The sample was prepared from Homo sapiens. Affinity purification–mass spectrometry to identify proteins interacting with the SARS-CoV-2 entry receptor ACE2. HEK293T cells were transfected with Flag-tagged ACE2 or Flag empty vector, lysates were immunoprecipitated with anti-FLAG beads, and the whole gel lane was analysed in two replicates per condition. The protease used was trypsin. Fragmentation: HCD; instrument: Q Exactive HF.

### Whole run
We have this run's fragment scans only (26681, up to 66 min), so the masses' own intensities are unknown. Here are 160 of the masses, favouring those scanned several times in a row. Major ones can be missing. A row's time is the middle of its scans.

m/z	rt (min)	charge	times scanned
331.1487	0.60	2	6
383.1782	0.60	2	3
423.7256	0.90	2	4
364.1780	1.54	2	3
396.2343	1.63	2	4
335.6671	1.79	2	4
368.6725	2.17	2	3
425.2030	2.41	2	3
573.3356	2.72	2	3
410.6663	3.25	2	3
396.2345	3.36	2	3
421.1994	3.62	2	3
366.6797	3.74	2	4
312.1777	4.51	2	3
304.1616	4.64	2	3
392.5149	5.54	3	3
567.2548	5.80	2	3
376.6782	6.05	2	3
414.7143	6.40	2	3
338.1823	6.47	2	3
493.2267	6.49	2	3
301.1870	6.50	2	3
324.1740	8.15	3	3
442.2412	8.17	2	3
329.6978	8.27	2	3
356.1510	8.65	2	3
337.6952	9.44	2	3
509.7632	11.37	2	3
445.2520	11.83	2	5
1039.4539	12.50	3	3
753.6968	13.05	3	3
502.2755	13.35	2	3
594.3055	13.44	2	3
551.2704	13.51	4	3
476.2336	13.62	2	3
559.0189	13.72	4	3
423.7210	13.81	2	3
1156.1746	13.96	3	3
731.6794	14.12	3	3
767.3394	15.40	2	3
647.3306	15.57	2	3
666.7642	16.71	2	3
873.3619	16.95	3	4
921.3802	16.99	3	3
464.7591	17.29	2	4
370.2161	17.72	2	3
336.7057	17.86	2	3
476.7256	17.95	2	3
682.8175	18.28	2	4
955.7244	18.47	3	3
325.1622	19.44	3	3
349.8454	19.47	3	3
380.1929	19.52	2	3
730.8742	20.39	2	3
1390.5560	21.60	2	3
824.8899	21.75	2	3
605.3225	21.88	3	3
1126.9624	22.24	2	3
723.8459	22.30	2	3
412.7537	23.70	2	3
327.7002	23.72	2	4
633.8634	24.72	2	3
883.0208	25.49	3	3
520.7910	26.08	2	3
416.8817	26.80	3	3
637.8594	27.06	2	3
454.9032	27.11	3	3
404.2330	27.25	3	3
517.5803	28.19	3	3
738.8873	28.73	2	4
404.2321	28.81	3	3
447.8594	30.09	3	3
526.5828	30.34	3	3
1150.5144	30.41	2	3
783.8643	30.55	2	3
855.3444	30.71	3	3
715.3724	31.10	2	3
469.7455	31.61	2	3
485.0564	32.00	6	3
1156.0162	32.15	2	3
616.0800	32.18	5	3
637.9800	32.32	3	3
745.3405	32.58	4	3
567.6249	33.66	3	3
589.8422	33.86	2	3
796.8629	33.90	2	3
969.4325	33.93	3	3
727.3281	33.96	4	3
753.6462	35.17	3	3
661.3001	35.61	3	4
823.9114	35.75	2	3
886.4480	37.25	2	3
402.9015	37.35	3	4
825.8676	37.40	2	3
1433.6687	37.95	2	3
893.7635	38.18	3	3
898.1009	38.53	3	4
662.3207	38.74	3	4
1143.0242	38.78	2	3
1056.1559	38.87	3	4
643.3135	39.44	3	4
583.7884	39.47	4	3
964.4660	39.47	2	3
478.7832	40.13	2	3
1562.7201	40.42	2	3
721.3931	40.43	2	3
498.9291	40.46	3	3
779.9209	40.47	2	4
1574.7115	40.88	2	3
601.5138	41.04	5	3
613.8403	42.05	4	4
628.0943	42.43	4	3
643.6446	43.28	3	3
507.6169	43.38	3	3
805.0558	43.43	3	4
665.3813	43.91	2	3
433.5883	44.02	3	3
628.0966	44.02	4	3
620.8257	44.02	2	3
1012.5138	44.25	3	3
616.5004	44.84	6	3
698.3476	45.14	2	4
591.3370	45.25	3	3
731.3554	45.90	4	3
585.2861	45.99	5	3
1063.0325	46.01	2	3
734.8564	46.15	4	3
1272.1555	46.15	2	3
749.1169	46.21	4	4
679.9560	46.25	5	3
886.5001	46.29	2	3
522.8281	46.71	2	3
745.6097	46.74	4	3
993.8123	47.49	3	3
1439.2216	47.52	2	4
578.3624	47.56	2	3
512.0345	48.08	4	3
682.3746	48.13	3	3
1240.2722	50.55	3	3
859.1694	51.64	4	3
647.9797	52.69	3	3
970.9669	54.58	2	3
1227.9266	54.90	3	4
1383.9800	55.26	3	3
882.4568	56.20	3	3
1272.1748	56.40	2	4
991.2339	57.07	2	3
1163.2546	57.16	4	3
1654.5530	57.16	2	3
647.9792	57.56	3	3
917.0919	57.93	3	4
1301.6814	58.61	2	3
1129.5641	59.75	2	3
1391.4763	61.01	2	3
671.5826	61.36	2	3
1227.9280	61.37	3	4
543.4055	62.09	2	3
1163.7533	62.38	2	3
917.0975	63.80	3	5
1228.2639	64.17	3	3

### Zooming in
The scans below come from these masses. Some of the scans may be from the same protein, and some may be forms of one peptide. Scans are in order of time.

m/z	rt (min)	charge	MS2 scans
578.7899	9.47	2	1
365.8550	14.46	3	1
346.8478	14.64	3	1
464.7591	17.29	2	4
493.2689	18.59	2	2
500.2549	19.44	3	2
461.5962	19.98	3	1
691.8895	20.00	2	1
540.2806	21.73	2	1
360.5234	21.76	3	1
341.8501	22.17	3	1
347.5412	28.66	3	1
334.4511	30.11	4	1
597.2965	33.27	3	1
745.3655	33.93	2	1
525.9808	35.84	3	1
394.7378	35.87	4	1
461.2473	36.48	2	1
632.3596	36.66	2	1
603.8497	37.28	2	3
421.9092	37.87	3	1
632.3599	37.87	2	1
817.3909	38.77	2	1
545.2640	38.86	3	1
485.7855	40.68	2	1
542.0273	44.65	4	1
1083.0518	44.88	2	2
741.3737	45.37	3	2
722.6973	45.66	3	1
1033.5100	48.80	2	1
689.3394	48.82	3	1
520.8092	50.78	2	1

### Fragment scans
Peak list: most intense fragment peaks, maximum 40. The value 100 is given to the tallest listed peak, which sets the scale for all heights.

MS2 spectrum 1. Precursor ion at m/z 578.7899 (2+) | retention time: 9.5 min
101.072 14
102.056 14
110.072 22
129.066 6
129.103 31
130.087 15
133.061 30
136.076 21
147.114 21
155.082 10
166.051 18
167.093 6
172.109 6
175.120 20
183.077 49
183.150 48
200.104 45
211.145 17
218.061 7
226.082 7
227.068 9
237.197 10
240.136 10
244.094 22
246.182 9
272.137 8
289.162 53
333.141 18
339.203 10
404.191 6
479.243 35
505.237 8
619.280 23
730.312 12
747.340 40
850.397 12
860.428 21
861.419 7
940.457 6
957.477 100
What it could be: {"AQPLQNTDNR": "99%"}
Source protein: EH domain-containing protein 4 (EHD4, Q9H223)
Peaks accounted for:
ion	m/z
y1	175.120
y2	289.162
y3	404.191
y4	505.237
y5	619.280
y6	747.340
y7	860.428
y8	957.477
y8^2	479.243
b2	200.104
y2-17	272.137
y6-17	730.312
y8-17	940.457
b2-17	183.077
a2	172.109
int(PL-28)	183.150
int(PL)	211.145
int(QPL)	339.203
immonium Q	101.072

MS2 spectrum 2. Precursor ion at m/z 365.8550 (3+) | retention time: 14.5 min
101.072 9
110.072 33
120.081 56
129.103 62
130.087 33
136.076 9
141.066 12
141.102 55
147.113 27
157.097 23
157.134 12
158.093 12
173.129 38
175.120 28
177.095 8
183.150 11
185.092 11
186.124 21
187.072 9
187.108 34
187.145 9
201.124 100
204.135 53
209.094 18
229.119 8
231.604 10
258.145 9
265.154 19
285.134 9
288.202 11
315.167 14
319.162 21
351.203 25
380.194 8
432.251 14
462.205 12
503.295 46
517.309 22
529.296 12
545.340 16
What it could be: {"K(cam)EM(ox)PSVFGK": "35%", "(cam)-KEM(ox)PSVFGK": "30%", "KE(cam)M(ox)PSVFGK": "25%"}
Localization is not certain.
Source protein: EH domain-containing protein 4 (EHD4, Q9H223) (or a close relative)
Peaks accounted for (first sequence):
ion	m/z
y1	147.113
y2	204.135
y3	351.203
b2	315.167
b3	462.205
b3^2	231.604
y1-18	129.103
y1-17	130.087
y2-18	186.124
y2-17	187.108
immonium F	120.081

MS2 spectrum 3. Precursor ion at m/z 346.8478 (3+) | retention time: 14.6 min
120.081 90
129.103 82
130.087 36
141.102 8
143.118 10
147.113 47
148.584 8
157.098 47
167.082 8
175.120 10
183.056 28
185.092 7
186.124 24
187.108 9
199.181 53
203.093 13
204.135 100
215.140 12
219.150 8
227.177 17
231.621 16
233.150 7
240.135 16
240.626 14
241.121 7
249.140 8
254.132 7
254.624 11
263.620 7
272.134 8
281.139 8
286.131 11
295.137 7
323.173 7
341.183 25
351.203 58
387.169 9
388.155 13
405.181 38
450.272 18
What it could be: {"KEM(ox)PSVFGK": "99%"}
Source protein: EH domain-containing protein 4 (EHD4, Q9H223) (or a close relative)
Peaks accounted for:
ion	m/z
y1	147.113
y2	204.135
y3	351.203
y4	450.272
b3	405.181
b3^2	203.093
b5^2	295.137
y1-18	129.103
y1-17	130.087
y2-18	186.124
y2-17	187.108
b2-18	240.135
b2-17	241.121
b3-64	341.183
b3-18	387.169
b3-17	388.155
b5-18^2	286.131
int(PS-28)	157.098
int(PS-18)	167.082
int(PS)	185.092
immonium F	120.081

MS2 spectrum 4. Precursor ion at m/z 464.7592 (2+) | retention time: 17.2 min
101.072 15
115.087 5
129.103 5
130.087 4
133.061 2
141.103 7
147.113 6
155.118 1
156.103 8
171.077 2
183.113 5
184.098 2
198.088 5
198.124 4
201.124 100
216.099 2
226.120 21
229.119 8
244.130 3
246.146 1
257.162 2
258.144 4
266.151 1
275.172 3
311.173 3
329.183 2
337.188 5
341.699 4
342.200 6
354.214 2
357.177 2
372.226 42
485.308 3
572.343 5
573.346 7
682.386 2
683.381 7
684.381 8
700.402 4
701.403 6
What it could be: {"DIQSLPQK": "99%"}
Source protein: EH domain-containing protein 4 (EHD4, Q9H223)
Peaks accounted for:
ion	m/z
y1	147.113
y2	275.172
y3	372.226
y4	485.308
y5	572.343
y6	700.402
b2	229.119
b3	357.177
y1-18	129.103
y1-17	130.087
y2-18	257.162
y2-17	258.144
y3-18	354.214
y6-18	682.386
y6-17	683.381
y6-18^2	341.699
a2	201.124
a3	329.183
int(QS-18)	198.088
int(PQ-28)	198.124
int(QS)	216.099
int(PQ)	226.120
immonium Q	101.072

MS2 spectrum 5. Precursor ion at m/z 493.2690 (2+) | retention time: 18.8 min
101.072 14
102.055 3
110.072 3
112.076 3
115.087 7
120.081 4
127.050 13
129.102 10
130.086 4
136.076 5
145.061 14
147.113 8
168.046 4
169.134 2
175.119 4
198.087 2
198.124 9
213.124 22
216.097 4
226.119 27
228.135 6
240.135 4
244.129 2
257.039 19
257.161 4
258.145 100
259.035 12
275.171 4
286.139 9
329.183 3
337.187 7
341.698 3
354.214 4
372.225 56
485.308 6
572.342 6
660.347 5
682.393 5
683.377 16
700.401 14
Against scan 4, the neutral mass is about 57.02 Da heavier. Shared peaks include scan 4's y1, y2, y3, y4, y5 and y6. Moved by the same mass: that scan's b2 to 286.139.
What it could be: {"(cam)-DIQSLPQK": "60%", "D(cam)IQSLPQK": "10%"}
Localization is not certain.
Source protein: EH domain-containing protein 4 (EHD4, Q9H223), if the peptide is right
Peaks accounted for (first sequence):
ion	m/z
y1	147.113
y2	275.171
y3	372.225
y4	485.308
y5	572.342
y6	700.401
b2	286.139
y1-18	129.102
y1-17	130.086
y2-18	257.161
y3-18	354.214
y6-18	682.393
y6-17	683.377
y6-18^2	341.698
a1	145.061
a2	258.145
int(QS-18)	198.087
int(PQ-28)	198.124
int(QS)	216.097
int(PQ)	226.119
int(IQS)	329.183
immonium Q	101.072

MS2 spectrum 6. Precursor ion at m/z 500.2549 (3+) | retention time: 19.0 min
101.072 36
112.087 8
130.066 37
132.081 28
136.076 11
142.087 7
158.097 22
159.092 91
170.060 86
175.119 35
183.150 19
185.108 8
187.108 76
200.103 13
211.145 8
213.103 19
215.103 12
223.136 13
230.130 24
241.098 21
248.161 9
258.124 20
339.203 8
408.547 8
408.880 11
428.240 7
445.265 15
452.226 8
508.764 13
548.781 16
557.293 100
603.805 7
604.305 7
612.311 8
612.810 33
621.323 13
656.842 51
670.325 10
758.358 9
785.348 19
What it could be: {"WAQPLQNTDNRR": "99%"}
Source protein: EH domain-containing protein 4 (EHD4, Q9H223)
Peaks accounted for:
ion	m/z
y1	175.119
y3	445.265
y3^2	223.136
y7^2	452.226
y8^2	508.764
y9^2	557.293
y10^2	621.323
y11^2	656.842
b2	258.124
y3-17	428.240
y6-17	758.358
y9-17^2	548.781
y10-17^2	612.810
a2	230.130
int(PL-28)	183.150
int(AQ)	200.103
int(PL)	211.145
int(QPL)	339.203
immonium Q	101.072
immonium R-17	112.087
immonium W	159.092

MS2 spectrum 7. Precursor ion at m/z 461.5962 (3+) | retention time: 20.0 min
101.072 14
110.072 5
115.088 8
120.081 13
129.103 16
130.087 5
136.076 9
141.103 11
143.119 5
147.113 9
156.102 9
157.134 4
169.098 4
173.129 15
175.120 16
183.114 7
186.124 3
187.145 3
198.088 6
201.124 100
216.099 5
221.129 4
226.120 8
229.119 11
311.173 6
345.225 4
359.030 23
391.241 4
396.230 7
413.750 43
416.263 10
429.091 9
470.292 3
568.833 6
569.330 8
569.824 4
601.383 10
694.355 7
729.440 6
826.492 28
Compared with scan 4, the neutral mass is about 454.26 Da heavier. Shared peaks include that scan's b2. Moved by the same mass: scan 4's y1 to 601.383 (y5 here), y2 to 729.440 (y6 here), y3 to 826.492 (y7 here).
What it could be: {"DIQSLPQK(cam)AAVR": "90%"}
Source protein: EH domain-containing protein 4 (EHD4, Q9H223)
Peaks accounted for:
ion	m/z
y1	175.120
y3	345.225
y4	416.263
y5	601.383
y6	729.440
y7	826.492
y7^2	413.750
y8^2	470.292
b2	229.119
y10-18^2	568.833
y10-17^2	569.330
a2	201.124
int(QS-18)	198.088
int(QS)	216.099
int(PQ)	226.120
immonium Q	101.072

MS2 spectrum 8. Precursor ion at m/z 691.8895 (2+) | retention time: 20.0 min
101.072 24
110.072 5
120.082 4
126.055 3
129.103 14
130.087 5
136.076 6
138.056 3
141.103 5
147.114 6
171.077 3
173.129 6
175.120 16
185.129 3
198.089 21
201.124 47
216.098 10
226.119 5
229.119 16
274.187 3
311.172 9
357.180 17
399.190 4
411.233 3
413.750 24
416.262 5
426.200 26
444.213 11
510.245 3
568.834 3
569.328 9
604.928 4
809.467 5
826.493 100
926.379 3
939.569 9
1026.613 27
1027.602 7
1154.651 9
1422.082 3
Same neutral mass as scan 7, in a different charge state and at about the same time. Recurring here: scan 7's b2, y1, y4, y7 and y7^2.
What it could be: {"DIQSLPQK(cam)AAVR": "70%"}
Source protein: EH domain-containing protein 4 (EHD4, Q9H223), if the peptide is right
Peaks accounted for:
ion	m/z
y1	175.120
y2	274.187
y4	416.262
y7	826.493
y7^2	413.750
y8	939.569
y9	1026.613
y10	1154.651
b2	229.119
b3	357.180
b4	444.213
y7-17	809.467
y10-18^2	568.834
y10-17^2	569.328
b4-18	426.200
a2	201.124
int(QS-18)	198.089
int(QS)	216.098
int(PQ)	226.119
immonium Q	101.072

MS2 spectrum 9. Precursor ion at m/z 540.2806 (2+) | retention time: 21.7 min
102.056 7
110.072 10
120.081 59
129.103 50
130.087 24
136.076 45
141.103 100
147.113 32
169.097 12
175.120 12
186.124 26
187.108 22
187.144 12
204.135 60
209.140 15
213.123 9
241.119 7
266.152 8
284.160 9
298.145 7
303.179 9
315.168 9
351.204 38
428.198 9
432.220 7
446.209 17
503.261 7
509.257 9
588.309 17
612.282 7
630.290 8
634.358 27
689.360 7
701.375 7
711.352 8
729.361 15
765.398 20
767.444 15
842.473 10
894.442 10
Compared with scan 3, the neutral mass is about 41.03 Da heavier. The peaks in common include scan 3's y1, y2 and y3. Shifted by that mass: that scan's b3 to 446.209.
What it could be: {"(cam)-KEMPSVFGK": "60%", "K(cam)EMPSVFGK": "30%"}
Localization is not certain.
Source protein: EH domain-containing protein 4 (EHD4, Q9H223) (or a close relative)
Peaks accounted for (first sequence):
ion	m/z
y1	147.113
y2	204.135
y3	351.204
y6	634.358
y7	765.398
y8	894.442
b1	186.124
b2	315.168
b3	446.209
b5	630.290
b6	729.361
y1-18	129.103
y1-17	130.087
y2-17	187.108
b3-18	428.198
b5-18	612.282
b6-18	711.352
int(PSV-18)	266.152
int(PSV)	284.160
immonium E	102.056
immonium F	120.081

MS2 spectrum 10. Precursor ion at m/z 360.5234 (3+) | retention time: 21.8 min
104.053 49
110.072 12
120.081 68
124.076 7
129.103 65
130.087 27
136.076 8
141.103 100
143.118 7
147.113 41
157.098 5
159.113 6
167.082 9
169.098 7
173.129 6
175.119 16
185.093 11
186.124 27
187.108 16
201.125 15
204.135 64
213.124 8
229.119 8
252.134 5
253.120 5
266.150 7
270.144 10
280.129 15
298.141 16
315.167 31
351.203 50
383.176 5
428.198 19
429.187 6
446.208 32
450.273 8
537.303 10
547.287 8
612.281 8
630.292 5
Against scan 3, this peptide measures about 41.03 Da heavier. The peaks in common include scan 3's y1, y2, y3 and y4. Shifted by that mass: that scan's b3 to 446.208.
What it could be: {"(cam)-KEMPSVFGK": "55%", "K(cam)EMPSVFGK": "15%"}
Localization is not certain.
Source protein: EH domain-containing protein 4 (EHD4, Q9H223) (or a close relative), if the peptide is right
Peaks accounted for (first sequence):
ion	m/z
y1	147.113
y2	204.135
y3	351.203
y4	450.273
y5	537.303
b1	186.124
b2	315.167
b3	446.208
b5	630.292
y1-18	129.103
y1-17	130.087
y2-17	187.108
b2-17	298.141
b3-18	428.198
b5-18	612.281
int(PS-28)	157.098
int(PS-18)	167.082
int(PS)	185.093
immonium M	104.053
immonium F	120.081

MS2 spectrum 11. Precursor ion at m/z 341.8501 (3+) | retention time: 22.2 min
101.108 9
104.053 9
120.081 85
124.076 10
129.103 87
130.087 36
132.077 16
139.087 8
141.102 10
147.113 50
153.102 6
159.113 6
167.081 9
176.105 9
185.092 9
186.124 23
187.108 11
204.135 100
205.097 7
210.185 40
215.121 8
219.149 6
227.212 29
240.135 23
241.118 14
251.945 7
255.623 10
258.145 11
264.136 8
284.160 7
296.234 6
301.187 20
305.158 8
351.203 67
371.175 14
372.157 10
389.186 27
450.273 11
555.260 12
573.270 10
What it could be: {"KEMPSVFGK selected as M+1": "99%"}
Source protein: EH domain-containing protein 4 (EHD4, Q9H223) (or a close relative)
Peaks accounted for:
ion	m/z
y1	147.113
y2	204.135
y3	351.203
y3^2	176.105
y4	450.273
b2	258.145
b3	389.186
b5	573.270
y1-18	129.103
y1-17	130.087
y2-18	186.124
y2-17	187.108
b2-18	240.135
b2-17	241.118
b3-18	371.175
b3-17	372.157
b5-18	555.260
a1	101.108
int(PS-18)	167.081
int(PS)	185.092
int(FG)	205.097
int(PSV)	284.160
immonium M	104.053
immonium F	120.081

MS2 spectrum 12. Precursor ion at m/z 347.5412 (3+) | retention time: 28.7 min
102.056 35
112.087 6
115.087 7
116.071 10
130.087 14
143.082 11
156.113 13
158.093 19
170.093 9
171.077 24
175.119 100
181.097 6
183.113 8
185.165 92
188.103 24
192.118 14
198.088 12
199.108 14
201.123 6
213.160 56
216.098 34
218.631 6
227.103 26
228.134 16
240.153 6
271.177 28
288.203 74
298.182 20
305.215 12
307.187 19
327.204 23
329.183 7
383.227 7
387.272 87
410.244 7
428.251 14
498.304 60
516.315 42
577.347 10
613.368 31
What it could be: {"VINTPEVLR": "45%"}
Source protein: EH domain-containing protein 4 (EHD4, Q9H223), if the peptide is right
Peaks accounted for:
ion	m/z
y1	175.119
y2	288.203
y3	387.272
y4	516.315
y5	613.368
y5^2	307.187
b2	213.160
b3	327.204
b4	428.251
y1-17	158.093
y2-17	271.177
y4-18	498.304
y5-18^2	298.182
b4-18	410.244
a2	185.165
int(TP-18)	181.097
int(NT-28)	188.103
int(NT-18)	198.088
int(TP)	199.108
int(NT)	216.098
int(PE)	227.103
int(IN)	228.134
int(INT)	329.183
immonium E	102.056
immonium R-17	112.087

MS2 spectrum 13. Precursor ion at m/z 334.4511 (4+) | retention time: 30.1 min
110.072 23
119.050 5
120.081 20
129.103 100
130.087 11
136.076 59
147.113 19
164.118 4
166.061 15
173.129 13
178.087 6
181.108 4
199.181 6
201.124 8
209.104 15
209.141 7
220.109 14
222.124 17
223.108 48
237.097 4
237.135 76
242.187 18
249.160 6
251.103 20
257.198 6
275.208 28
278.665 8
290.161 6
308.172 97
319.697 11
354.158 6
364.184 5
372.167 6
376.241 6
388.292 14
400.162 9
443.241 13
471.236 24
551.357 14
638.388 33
What it could be: {"VHAYIISYLKK": "99%"}
Source protein: EH domain-containing protein 4 (EHD4, Q9H223) (or a close relative)
Peaks accounted for:
ion	m/z
y1	147.113
y2	275.208
y3	388.292
y4	551.357
y5	638.388
y5^2	319.697
y6^2	376.241
b2	237.135
b3	308.172
b4	471.236
y1-18	129.103
y1-17	130.087
y2-18	257.198
b3-18	290.161
a2	209.141
a4	443.241
int(IS-28)	173.129
int(HA-28)	181.108
int(IS)	201.124
int(HA)	209.104
int(SY-28)	223.108
int(LK)	242.187
int(SY)	251.103
int(ISY)	364.184
int(HAY)	372.167
immonium H	110.072
immonium Y	136.076

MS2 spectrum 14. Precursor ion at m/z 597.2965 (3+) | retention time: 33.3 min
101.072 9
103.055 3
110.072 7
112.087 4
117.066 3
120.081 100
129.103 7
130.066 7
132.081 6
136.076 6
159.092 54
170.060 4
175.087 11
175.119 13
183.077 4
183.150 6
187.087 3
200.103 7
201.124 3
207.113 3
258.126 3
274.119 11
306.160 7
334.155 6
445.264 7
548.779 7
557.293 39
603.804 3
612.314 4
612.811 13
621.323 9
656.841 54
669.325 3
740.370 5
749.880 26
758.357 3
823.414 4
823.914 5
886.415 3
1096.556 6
Against scan 6, this peptide measures about 291.12 Da heavier. The peaks in common include scan 6's y1, y3, y9^2, y10^2 and y11^2.
What it could be: {"GSFWAQPLQNTDNRR": "99%"}
Source protein: EH domain-containing protein 4 (EHD4, Q9H223)
Peaks accounted for:
ion	m/z
y1	175.119
y3	445.264
y9^2	557.293
y10^2	621.323
y11^2	656.841
y12^2	749.880
y13^2	823.414
y6-17	758.357
y7-17	886.415
y9-17	1096.556
y9-17^2	548.779
y10-18^2	612.314
y10-17^2	612.811
b3-18	274.119
a2	117.066
int(AQ)	200.103
int(WA)	258.126
int(FW-28)	306.160
int(FW)	334.155
int(PLQNTD)	669.325
immonium Q	101.072
immonium R-17	112.087
immonium F	120.081
immonium W	159.092
y13^2 iso1	823.914

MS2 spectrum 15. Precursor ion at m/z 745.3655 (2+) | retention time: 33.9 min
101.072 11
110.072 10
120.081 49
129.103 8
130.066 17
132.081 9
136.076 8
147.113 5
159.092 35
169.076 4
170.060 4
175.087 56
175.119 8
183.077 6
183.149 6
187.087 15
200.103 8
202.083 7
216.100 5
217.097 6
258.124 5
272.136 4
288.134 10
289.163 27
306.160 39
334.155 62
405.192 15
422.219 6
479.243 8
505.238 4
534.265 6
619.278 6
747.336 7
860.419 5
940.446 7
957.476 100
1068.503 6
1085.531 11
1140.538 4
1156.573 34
Relative to scan 1, the neutral mass is about 333.15 Da heavier. The peaks in common include that scan's y1, y2, y4, y5, y6, y7, y8 and y8^2.
What it could be: {"FWAQPLQNTDNR": "99%"}
Source protein: EH domain-containing protein 4 (EHD4, Q9H223)
Peaks accounted for:
ion	m/z
y1	175.119
y2	289.163
y4	505.238
y5	619.278
y6	747.336
y7	860.419
y8	957.476
y8^2	479.243
y9	1085.531
y10	1156.573
b2	334.155
b3	405.192
y2-17	272.136
y8-17	940.446
y9-17	1068.503
y9-18^2	534.265
a2	306.160
int(AQ)	200.103
int(NT)	216.100
int(WA)	258.124
immonium Q	101.072
immonium F	120.081
immonium W	159.092

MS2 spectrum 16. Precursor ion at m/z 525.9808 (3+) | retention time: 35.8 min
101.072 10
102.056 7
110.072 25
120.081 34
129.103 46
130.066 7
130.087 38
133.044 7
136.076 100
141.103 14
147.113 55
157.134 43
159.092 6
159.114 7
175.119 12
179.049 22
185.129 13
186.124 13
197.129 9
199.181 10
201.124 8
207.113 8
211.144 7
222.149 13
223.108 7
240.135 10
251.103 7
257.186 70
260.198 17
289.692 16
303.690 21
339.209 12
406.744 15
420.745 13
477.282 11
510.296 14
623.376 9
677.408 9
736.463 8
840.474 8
What it could be: {"LAKVH(cam)AYIISYLK": "45%", "LAK(cam)VHAYIISYLK": "25%"}
Localization is not certain.
Source protein: EH domain-containing protein 4 (EHD4, Q9H223), if the peptide is right
Peaks accounted for (first sequence):
ion	m/z
y1	147.113
y2	260.198
y4	510.296
y5	623.376
y6	736.463
b2	185.129
b5^2	303.690
b6	677.408
b6^2	339.209
b7	840.474
b7^2	420.745
b8^2	477.282
y1-18	129.103
y1-17	130.087
a2	157.134
int(IS)	201.124
int(SY-28)	223.108
int(SY)	251.103
immonium H	110.072
immonium Y	136.076

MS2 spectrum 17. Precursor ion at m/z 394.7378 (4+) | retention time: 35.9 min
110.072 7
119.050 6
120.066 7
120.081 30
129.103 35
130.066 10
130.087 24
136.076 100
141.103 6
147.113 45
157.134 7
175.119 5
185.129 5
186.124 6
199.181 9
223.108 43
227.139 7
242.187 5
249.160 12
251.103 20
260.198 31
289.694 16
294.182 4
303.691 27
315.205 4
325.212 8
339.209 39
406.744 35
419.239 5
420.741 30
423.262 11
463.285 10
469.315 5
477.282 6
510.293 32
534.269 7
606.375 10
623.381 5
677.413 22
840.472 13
What it could be: {"LAK(cam)VHAYIISYLK": "30%", "(cam)-LAKVHAYIISYLK": "30%", "LAKVH(cam)AYIISYLK": "10%"}
Localization is not certain.
Source protein: EH domain-containing protein 4 (EHD4, Q9H223), if the peptide is right
Peaks accounted for (first sequence):
ion	m/z
y1	147.113
y2	260.198
y3	423.262
y4	510.293
y5	623.381
b2	185.129
b4	469.315
b5	606.375
b5^2	303.691
b6	677.413
b6^2	339.209
b7	840.472
b7^2	420.741
b8^2	477.282
y1-18	129.103
y1-17	130.087
y2-18	242.187
a2	157.134
int(SY-28)	223.108
int(SY)	251.103
immonium H	110.072
immonium Y	136.076

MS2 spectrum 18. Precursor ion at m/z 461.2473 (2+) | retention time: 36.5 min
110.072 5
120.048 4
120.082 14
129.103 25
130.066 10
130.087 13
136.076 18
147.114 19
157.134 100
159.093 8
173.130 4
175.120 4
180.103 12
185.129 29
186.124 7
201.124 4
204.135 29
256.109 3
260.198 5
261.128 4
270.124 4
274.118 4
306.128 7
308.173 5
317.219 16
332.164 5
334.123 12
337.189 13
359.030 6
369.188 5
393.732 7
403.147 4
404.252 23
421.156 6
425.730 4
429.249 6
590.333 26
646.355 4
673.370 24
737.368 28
What it could be: {"ALM(ox)WSLGK": "99%"}
Source protein: EH domain-containing protein 4 (EHD4, Q9H223) (or a close relative)
Peaks accounted for:
ion	m/z
y1	147.114
y2	204.135
y3	317.219
y4	404.252
y5	590.333
y6	737.368
y6^2	369.188
y7^2	425.730
b2	185.129
b3	332.164
y1-18	129.103
y1-17	130.087
y2-18	186.124
y6-64	673.370
y6-64^2	337.189
y7-64^2	393.732
a2	157.134
p-64^2	429.249
int(SL-28)	173.130
int(SL)	201.124
int(WS-18)	256.109
int(LM(ox))	261.128
int(WS)	274.118
int(M(ox)W-28)	306.128
int(M(ox)W)	334.123
int(M(ox)WS-18)	403.147
int(M(ox)WS)	421.156
immonium W	159.093

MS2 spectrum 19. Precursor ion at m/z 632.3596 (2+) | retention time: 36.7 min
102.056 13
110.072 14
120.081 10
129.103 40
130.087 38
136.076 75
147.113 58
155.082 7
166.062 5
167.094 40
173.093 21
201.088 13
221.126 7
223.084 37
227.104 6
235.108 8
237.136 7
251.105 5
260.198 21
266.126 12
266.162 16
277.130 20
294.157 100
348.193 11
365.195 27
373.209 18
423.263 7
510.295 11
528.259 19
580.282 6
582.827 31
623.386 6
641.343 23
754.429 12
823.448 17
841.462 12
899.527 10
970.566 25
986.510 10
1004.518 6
What it could be: {"VH(cam)AYIISYLK": "75%"}
Source protein: EH domain-containing protein 4 (EHD4, Q9H223) (or a close relative), if the peptide is right
Peaks accounted for:
ion	m/z
y1	147.113
y2	260.198
y3	423.263
y4	510.295
y5	623.386
y7	899.527
y8	970.566
y9^2	582.827
b2	294.157
b3	365.195
b4	528.259
b5	641.343
b6	754.429
b7	841.462
b8	1004.518
y1-18	129.103
y1-17	130.087
b7-18	823.448
b8-18	986.510
a2	266.162
int(AY)	235.108
int(SY)	251.105
int(H(cam)A)	266.126
int(AYI)	348.193
immonium H	110.072
immonium Y	136.076

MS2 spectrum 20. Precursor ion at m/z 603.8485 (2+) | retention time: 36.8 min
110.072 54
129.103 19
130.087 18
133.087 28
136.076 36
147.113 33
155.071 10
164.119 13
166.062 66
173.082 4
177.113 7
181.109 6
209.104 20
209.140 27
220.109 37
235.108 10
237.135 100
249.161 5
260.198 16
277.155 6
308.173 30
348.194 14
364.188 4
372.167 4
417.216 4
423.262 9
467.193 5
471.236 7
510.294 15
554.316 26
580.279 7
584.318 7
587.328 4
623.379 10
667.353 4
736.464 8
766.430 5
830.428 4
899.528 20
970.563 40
Compared with scan 13, the neutral mass is about 128.09 Da lighter. Shared peaks include scan 13's b2, b3, b4 and y1. Shifted by that mass: that scan's y3 to 260.198 (y2 here), y4 to 423.262 (y3 here), y5 to 510.294 (y4 here).
What it could be: {"VHAYIISYLK": "99%"}
Source protein: EH domain-containing protein 4 (EHD4, Q9H223) (or a close relative)
Peaks accounted for:
ion	m/z
y1	147.113
y2	260.198
y3	423.262
y4	510.294
y5	623.379
y6	736.464
y7	899.528
y8	970.563
y9^2	554.316
b2	237.135
b3	308.173
b4	471.236
b5	584.318
y1-18	129.103
y1-17	130.087
b7-18	766.430
a2	209.140
int(HA-28)	181.109
int(HA)	209.104
int(AY)	235.108
int(YI-28)	249.161
int(YI)	277.155
int(AYI)	348.194
int(ISY)	364.188
int(HAY)	372.167
immonium H	110.072
immonium Y	136.076

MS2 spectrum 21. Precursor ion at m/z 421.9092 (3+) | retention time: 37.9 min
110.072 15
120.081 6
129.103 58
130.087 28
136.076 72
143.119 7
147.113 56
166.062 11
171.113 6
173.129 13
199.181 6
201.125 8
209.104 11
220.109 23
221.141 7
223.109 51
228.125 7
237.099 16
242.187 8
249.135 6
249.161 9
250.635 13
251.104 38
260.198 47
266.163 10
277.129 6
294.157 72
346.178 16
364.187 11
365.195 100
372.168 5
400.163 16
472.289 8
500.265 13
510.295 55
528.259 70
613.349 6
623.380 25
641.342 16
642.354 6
What it could be: {"(cam)-VHAYIISYLK": "40%", "VH(cam)AYIISYLK": "30%"}
Localization is not certain.
Source protein: EH domain-containing protein 4 (EHD4, Q9H223) (or a close relative), if the peptide is right
Peaks accounted for (first sequence):
ion	m/z
y1	147.113
y2	260.198
y4	510.295
y5	623.380
b2	294.157
b3	365.195
b4	528.259
b5	641.342
y1-17	130.087
y2-18	242.187
a1	129.103
a2	266.163
a4	500.265
a5	613.349
int(IS-28)	173.129
int(IS)	201.125
int(HA)	209.104
int(SY-28)	223.109
int(SY)	251.104
int(ISY-18)	346.178
int(ISY)	364.187
int(HAY)	372.168
immonium H	110.072
immonium Y	136.076

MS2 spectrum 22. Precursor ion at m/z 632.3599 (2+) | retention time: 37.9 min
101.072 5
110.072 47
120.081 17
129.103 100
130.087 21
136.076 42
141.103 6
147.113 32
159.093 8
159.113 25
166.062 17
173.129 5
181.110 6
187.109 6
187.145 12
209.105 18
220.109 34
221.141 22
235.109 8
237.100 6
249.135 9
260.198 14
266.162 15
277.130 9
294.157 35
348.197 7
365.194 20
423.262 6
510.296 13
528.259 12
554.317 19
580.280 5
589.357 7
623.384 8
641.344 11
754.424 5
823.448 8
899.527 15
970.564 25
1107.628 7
Compared with scan 20, this peptide measures about 57.02 Da heavier. The peaks in common include that scan's y1, y2, y3, y4, y5, y7, y8 and y9^2. Moved by the same mass: scan 20's b2 to 294.157, b3 to 365.194, b4 to 528.259, b5 to 641.344.
What it could be: {"(cam)-VHAYIISYLK": "85%"}
Source protein: EH domain-containing protein 4 (EHD4, Q9H223) (or a close relative)
Peaks accounted for:
ion	m/z
y1	147.113
y2	260.198
y3	423.262
y4	510.296
y5	623.384
y7	899.527
y8	970.564
y9	1107.628
y9^2	554.317
b2	294.157
b3	365.194
b4	528.259
b5	641.344
b6	754.424
y1-17	130.087
b7-18	823.448
a1	129.103
a2	266.162
int(HA-28)	181.110
int(HA)	209.105
int(AY)	235.109
immonium H	110.072
immonium Y	136.076

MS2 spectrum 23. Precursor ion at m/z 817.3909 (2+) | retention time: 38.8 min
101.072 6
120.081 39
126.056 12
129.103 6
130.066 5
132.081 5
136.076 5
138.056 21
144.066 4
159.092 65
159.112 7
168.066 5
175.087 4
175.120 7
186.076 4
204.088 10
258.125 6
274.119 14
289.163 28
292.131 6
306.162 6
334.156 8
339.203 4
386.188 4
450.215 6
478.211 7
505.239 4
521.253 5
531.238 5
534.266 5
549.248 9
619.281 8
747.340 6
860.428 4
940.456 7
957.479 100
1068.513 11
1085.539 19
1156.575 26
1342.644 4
Compared with scan 15, this peptide measures about 144.05 Da heavier. Shared peaks include scan 15's y2, y4, y5, y6, y7, y8, y9 and y10. Moved by the same mass: scan 15's b2 to 478.211 (b4 here), b3 to 549.248 (b5 here).
What it could be: {"GSFWAQPLQNTDNR": "99%"}
Source protein: EH domain-containing protein 4 (EHD4, Q9H223)
Peaks accounted for:
ion	m/z
y1	175.120
y2	289.163
y4	505.239
y5	619.281
y6	747.340
y7	860.428
y8	957.479
y9	1085.539
y10	1156.575
y11	1342.644
b3	292.131
b4	478.211
b5	549.248
y8-17	940.456
y9-17	1068.513
y9-18^2	534.266
b3-18	274.119
b5-18	531.238
a4	450.215
a5	521.253
int(WA)	258.125
int(FW-28)	306.162
int(FW)	334.156
int(QPL)	339.203
immonium Q	101.072
immonium F	120.081
immonium W	159.092

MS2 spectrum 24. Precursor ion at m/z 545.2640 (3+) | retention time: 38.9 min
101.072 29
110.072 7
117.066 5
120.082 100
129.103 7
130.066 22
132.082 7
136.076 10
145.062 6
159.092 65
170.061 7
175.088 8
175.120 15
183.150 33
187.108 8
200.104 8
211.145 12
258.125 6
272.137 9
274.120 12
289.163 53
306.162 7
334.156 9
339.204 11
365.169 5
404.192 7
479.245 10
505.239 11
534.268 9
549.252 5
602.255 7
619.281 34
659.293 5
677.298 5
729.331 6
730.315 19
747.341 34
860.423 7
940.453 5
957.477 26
Same neutral mass as scan 23, at another charge and at about the same time. The peaks in common include scan 23's b5, y1, y2, y4, y5, y6, y7 and y8.
What it could be: {"GSFWAQPLQNTDNR": "99%"}
Source protein: EH domain-containing protein 4 (EHD4, Q9H223)
Peaks accounted for:
ion	m/z
y1	175.120
y2	289.163
y3	404.192
y4	505.239
y5	619.281
y6	747.341
y7	860.423
y8	957.477
y8^2	479.245
b2	145.062
b5	549.252
b6	677.298
y2-17	272.137
y5-17	602.255
y6-18	729.331
y6-17	730.315
y6-18^2	365.169
y8-17	940.453
y9-18^2	534.268
b3-18	274.120
b6-18	659.293
a2	117.066
int(PL-28)	183.150
int(AQ)	200.104
int(PL)	211.145
int(WA)	258.125
int(FW-28)	306.162
int(FW)	334.156
int(QPL)	339.204
immonium Q	101.072
immonium F	120.082
immonium W	159.092

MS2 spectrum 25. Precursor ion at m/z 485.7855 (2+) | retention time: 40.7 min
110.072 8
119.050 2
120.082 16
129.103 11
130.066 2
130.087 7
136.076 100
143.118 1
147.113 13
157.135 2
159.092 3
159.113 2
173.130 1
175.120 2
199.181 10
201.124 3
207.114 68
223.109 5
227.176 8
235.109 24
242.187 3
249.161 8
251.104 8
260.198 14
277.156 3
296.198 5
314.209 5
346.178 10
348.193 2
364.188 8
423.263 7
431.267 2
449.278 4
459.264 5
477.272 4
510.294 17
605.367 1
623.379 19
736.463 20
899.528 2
Against scan 20, the neutral mass is about 236.13 Da lighter. The peaks in common include scan 20's y1, y2, y3, y4, y5, y6 and y7. Moved by the same mass: scan 20's b4 to 235.109 (b2 here), b5 to 348.193 (b3 here).
What it could be: {"AYIISYLK": "99%"}
Source protein: EH domain-containing protein 4 (EHD4, Q9H223) (or a close relative)
Peaks accounted for:
ion	m/z
y1	147.113
y2	260.198
y3	423.263
y4	510.294
y5	623.379
y6	736.463
y7	899.528
b2	235.109
b3	348.193
y1-18	129.103
y1-17	130.087
y2-18	242.187
y5-18	605.367
a2	207.114
p-17^2	477.272
int(IS-28)	173.130
int(II-28)	199.181
int(IS)	201.124
int(SY-28)	223.109
int(II)	227.176
int(YI-28)	249.161
int(SY)	251.104
int(YI)	277.156
int(IIS-18)	296.198
int(IIS)	314.209
int(ISY-18)	346.178
int(ISY)	364.188
immonium Y	136.076

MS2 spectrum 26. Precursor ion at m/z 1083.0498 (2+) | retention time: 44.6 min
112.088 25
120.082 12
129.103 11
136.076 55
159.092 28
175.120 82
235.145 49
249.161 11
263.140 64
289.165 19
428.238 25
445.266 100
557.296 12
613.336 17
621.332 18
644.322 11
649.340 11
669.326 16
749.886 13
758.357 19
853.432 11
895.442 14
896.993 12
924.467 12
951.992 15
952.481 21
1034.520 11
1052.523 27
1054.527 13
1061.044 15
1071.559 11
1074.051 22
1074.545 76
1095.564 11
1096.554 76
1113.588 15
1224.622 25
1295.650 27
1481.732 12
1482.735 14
Compared with scan 14, the neutral mass is about 375.22 Da heavier. Recurring here: that scan's y1, y3, y9^2, y10^2 and y12^2.
What it could be: {"VYIGSFWAQPLQNTDNRR": "90%"}
Source protein: EH domain-containing protein 4 (EHD4, Q9H223)
Peaks accounted for:
ion	m/z
y1	175.120
y3	445.266
y9	1113.588
y9^2	557.296
y10^2	621.332
y12^2	749.886
y15^2	895.442
y16^2	951.992
b2	263.140
b7	853.432
b8	924.467
b9	1052.523
y3-17	428.238
y5-17	644.322
y6-17	758.357
y9-18	1095.564
y9-17	1096.554
y10-17	1224.622
y11-17	1295.650
y12-17	1481.732
b6-18	649.340
b9-18	1034.520
a2	235.145
p-18^2	1074.051
p-17^2	1074.545
int(PLQNTD)	669.326
immonium R-17	112.088
immonium F	120.082
immonium Y	136.076
immonium W	159.092
y12-17 iso1	1482.735

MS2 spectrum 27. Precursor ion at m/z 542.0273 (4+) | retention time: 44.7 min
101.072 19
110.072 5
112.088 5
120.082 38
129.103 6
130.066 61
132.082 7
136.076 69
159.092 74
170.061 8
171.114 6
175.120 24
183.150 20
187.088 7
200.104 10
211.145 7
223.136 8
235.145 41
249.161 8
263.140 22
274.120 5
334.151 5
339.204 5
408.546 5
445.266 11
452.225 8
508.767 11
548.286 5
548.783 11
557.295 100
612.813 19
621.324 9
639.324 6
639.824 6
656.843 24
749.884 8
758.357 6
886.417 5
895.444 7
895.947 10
The same neutral mass as scan 26, in a different charge state and at about the same time. Shared peaks include that scan's b2, y1, y3, y9^2, y10^2, y12^2 and y15^2.
What it could be: {"VYIGSFWAQPLQNTDNRR": "99%"}
Source protein: EH domain-containing protein 4 (EHD4, Q9H223)
Peaks accounted for:
ion	m/z
y1	175.120
y3	445.266
y3^2	223.136
y7^2	452.225
y8^2	508.767
y9^2	557.295
y10^2	621.324
y11^2	656.843
y12^2	749.884
y15^2	895.444
b2	263.140
y6-17	758.357
y7-17	886.417
y9-18^2	548.286
y9-17^2	548.783
y10-17^2	612.813
a2	235.145
int(IG)	171.114
int(PL-28)	183.150
int(AQ)	200.104
int(PL)	211.145
int(QPL)	339.204
immonium Q	101.072
immonium R-17	112.088
immonium F	120.082
immonium Y	136.076
immonium W	159.092
y15^2 iso1	895.947

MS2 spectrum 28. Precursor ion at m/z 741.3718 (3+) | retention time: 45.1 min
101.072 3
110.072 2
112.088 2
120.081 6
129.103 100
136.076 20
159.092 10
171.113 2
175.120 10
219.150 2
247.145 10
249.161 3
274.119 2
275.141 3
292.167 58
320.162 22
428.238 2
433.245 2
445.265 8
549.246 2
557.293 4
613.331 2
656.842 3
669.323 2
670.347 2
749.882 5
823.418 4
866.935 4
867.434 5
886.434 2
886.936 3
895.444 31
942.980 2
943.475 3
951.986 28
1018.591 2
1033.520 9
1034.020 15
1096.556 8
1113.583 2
Relative to scan 26, this peptide measures about 57.01 Da heavier. The peaks in common include scan 26's y1, y3, y9, y9^2, y12^2, y15^2 and y16^2.
What it could be: {"(cam)-VYIGSFWAQPLQNTDNRR": "85%"}
Source protein: EH domain-containing protein 4 (EHD4, Q9H223)
Peaks accounted for:
ion	m/z
y1	175.120
y3	445.265
y9	1113.583
y9^2	557.293
y11^2	656.842
y12^2	749.882
y13^2	823.418
y14^2	866.935
y15^2	895.444
y16^2	951.986
y17^2	1033.520
b2	320.162
b3	433.245
y3-17	428.238
y9-17	1096.556
y15-18^2	886.434
y15-17^2	886.936
y16-18^2	942.980
y16-17^2	943.475
a1	129.103
a2	292.167
int(IG)	171.113
int(PLQNTD)	669.323
immonium Q	101.072
immonium R-17	112.088
immonium F	120.081
immonium Y	136.076
immonium W	159.092
y14^2 iso1	867.434
y17^2 iso1	1034.020

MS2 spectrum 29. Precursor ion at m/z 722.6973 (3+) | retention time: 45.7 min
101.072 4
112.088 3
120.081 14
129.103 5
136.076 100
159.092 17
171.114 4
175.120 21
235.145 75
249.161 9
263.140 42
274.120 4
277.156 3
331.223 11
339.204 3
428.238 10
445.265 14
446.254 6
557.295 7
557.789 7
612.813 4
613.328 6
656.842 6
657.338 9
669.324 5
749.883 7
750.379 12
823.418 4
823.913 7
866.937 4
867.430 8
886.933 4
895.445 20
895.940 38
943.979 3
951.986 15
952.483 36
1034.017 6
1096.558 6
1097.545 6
What it could be: {"VYIGSFWAQPLQN(deam)TDNRR": "50%", "VYIGSFWAQPLQNTDN(deam)RR": "40%", "VYIGSFWAQPLQ(deam)NTDNRR": "5%"}
Localization is not certain.
Source protein: EH domain-containing protein 4 (EHD4, Q9H223)
Peaks accounted for (first sequence):
ion	m/z
y1	175.120
y2	331.223
y3	445.265
y9^2	557.789
y11^2	657.338
y12^2	750.379
y13^2	823.913
y14^2	867.430
y15^2	895.940
y16^2	952.483
y17^2	1034.017
b2	263.140
y3-17	428.238
y9-18	1096.558
y9-17	1097.545
y10-18^2	612.813
y15-18^2	886.933
a2	235.145
int(IG)	171.114
int(YI-28)	249.161
int(YI)	277.156
int(QPL)	339.204
immonium Q	101.072
immonium R-17	112.088
immonium F	120.081
immonium Y	136.076
immonium W	159.092

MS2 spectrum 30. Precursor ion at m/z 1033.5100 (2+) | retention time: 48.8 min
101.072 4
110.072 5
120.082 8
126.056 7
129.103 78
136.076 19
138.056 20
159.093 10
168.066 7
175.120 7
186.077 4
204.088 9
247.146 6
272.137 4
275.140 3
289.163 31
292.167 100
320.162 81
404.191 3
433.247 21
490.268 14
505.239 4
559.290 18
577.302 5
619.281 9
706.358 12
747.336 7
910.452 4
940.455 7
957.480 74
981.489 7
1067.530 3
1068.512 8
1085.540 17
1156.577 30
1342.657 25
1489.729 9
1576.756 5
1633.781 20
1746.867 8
Relative to scan 28, this peptide measures about 156.09 Da lighter. The peaks in common include scan 28's b2, b3 and y1. Moved by the same mass: that scan's y9 to 957.480 (y8 here).
What it could be: {"(cam)-VYIGSFWAQPLQNTDNR": "70%"}
Source protein: EH domain-containing protein 4 (EHD4, Q9H223), if the peptide is right
Peaks accounted for:
ion	m/z
y1	175.120
y2	289.163
y3	404.191
y4	505.239
y5	619.281
y6	747.336
y8	957.480
y9	1085.540
y10	1156.577
y11	1342.657
y12	1489.729
y13	1576.756
y14	1633.781
y15	1746.867
b2	320.162
b3	433.247
b4	490.268
b5	577.302
b7	910.452
b8	981.489
y2-17	272.137
y8-17	940.455
y9-18	1067.530
y9-17	1068.512
b5-18	559.290
b6-18	706.358
a1	129.103
a2	292.167
immonium Q	101.072
immonium F	120.082
immonium Y	136.076
immonium W	159.093

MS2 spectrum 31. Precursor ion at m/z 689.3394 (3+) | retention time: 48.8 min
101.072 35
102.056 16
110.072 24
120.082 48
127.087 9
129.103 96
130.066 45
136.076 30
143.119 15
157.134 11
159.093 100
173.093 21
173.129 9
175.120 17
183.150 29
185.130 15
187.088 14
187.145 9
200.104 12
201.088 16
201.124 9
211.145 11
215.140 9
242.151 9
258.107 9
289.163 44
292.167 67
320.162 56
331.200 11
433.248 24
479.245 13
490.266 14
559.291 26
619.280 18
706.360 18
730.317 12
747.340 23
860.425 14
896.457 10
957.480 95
Relative to scan 28, the neutral mass is about 156.10 Da lighter. Recurring here: that scan's b2, b3 and y1. Shifted by that mass, divided by the ion's charge: that scan's y3 to 289.163 (y2 here), y9 to 957.480 (y8 here), y9^2 to 479.245 (y8^2 here).
What it could be: {"(cam)-VYIGSFWAQPLQNTDNR": "75%"}
Source protein: EH domain-containing protein 4 (EHD4, Q9H223), if the peptide is right
Peaks accounted for:
ion	m/z
y1	175.120
y2	289.163
y5	619.280
y6	747.340
y7	860.425
y8	957.480
y8^2	479.245
b2	320.162
b3	433.248
b4	490.266
y6-17	730.317
b5-18	559.291
b6-18	706.360
a1	129.103
a2	292.167
int(PL-28)	183.150
int(AQ)	200.104
int(PL)	211.145
int(LQ)	242.151
immonium Q	101.072
immonium F	120.082
immonium Y	136.076
immonium W	159.093

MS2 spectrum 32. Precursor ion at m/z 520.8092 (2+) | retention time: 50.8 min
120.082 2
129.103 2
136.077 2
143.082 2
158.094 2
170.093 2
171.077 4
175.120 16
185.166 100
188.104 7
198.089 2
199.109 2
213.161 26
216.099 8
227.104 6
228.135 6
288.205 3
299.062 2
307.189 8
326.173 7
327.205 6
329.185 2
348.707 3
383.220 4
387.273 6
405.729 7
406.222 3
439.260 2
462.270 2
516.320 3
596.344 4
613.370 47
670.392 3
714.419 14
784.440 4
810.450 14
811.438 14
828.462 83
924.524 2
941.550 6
What it could be: {"VINTPEVLR": "98%"}
Source protein: EH domain-containing protein 4 (EHD4, Q9H223)
Peaks accounted for:
ion	m/z
y1	175.120
y2	288.205
y3	387.273
y4	516.320
y5	613.370
y5^2	307.189
y6	714.419
y7	828.462
y8	941.550
b2	213.161
b3	327.205
y1-17	158.094
y5-17	596.344
y6-18^2	348.707
y7-18	810.450
y7-17	811.438
y7-18^2	405.729
y7-17^2	406.222
y8-17	924.524
y8-18^2	462.270
a2	185.166
int(NT-28)	188.104
int(NT-18)	198.089
int(TP)	199.109
int(NT)	216.099
int(PE)	227.104
int(IN)	228.135
int(PEV)	326.173
int(INT)	329.185
int(PEVL)	439.260

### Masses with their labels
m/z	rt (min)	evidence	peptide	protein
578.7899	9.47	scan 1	AQPLQNTDNR	EHD4
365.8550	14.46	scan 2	K(cam)EM(ox)PSVFGK (site uncertain)	EHD4 (or a close relative)
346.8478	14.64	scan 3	KEM(ox)PSVFGK	EHD4 (or a close relative)
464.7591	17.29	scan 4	DIQSLPQK	EHD4
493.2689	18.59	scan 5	(cam)-DIQSLPQK (uncertain)	EHD4, if the peptide is right
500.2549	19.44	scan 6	WAQPLQNTDNRR	EHD4
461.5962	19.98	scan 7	DIQSLPQK(cam)AAVR	EHD4
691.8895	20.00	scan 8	DIQSLPQK(cam)AAVR (uncertain)	EHD4, if the peptide is right
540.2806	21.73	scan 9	(cam)-KEMPSVFGK (site uncertain)	EHD4 (or a close relative)
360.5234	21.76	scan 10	(cam)-KEMPSVFGK (uncertain)	EHD4 (or a close relative), if the peptide is right
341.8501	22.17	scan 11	KEMPSVFGK selected as M+1	EHD4 (or a close relative)
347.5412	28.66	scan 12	VINTPEVLR (only a guess)	EHD4, if the peptide is right
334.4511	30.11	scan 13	VHAYIISYLKK	EHD4 (or a close relative)
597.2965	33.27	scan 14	GSFWAQPLQNTDNRR	EHD4
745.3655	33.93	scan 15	FWAQPLQNTDNR	EHD4
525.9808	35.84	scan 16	LAKVH(cam)AYIISYLK (only a guess)	EHD4, if the peptide is right
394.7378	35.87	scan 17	LAK(cam)VHAYIISYLK (only a guess)	EHD4, if the peptide is right
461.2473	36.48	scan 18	ALM(ox)WSLGK	EHD4 (or a close relative)
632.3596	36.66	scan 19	VH(cam)AYIISYLK (uncertain)	EHD4 (or a close relative), if the peptide is right
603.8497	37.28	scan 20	VHAYIISYLK	EHD4 (or a close relative)
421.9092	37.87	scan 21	(cam)-VHAYIISYLK (only a guess)	EHD4 (or a close relative), if the peptide is right
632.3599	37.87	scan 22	(cam)-VHAYIISYLK	EHD4 (or a close relative)
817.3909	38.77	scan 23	GSFWAQPLQNTDNR	EHD4
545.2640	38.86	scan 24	GSFWAQPLQNTDNR	EHD4
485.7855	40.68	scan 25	AYIISYLK	EHD4 (or a close relative)
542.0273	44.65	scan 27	VYIGSFWAQPLQNTDNRR	EHD4
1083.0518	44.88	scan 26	VYIGSFWAQPLQNTDNRR	EHD4
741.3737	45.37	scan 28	(cam)-VYIGSFWAQPLQNTDNRR	EHD4
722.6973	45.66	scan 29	VYIGSFWAQPLQN(deam)TDNRR (site uncertain)	EHD4
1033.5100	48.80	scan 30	(cam)-VYIGSFWAQPLQNTDNR (uncertain)	EHD4, if the peptide is right
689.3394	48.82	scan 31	(cam)-VYIGSFWAQPLQNTDNR (uncertain)	EHD4, if the peptide is right
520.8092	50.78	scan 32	VINTPEVLR	EHD4

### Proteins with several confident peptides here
- Scans 1, 2, 3, 4, 6, 7, 9, 11, 13, 14, 15, 18, 20, 22, 23, 24, 25, 26, 27, 28, 29 and 32: 14 peptides of EH domain-containing protein 4 (EHD4, Q9H223). These scans cover residues 238-272, 284-295 and 309-327 of its 541 residues. 5 of the peptides could also come from a close relative. Scans 5, 8, 10, 12, 16, 17, 19, 21, 30 and 31 may belong here too.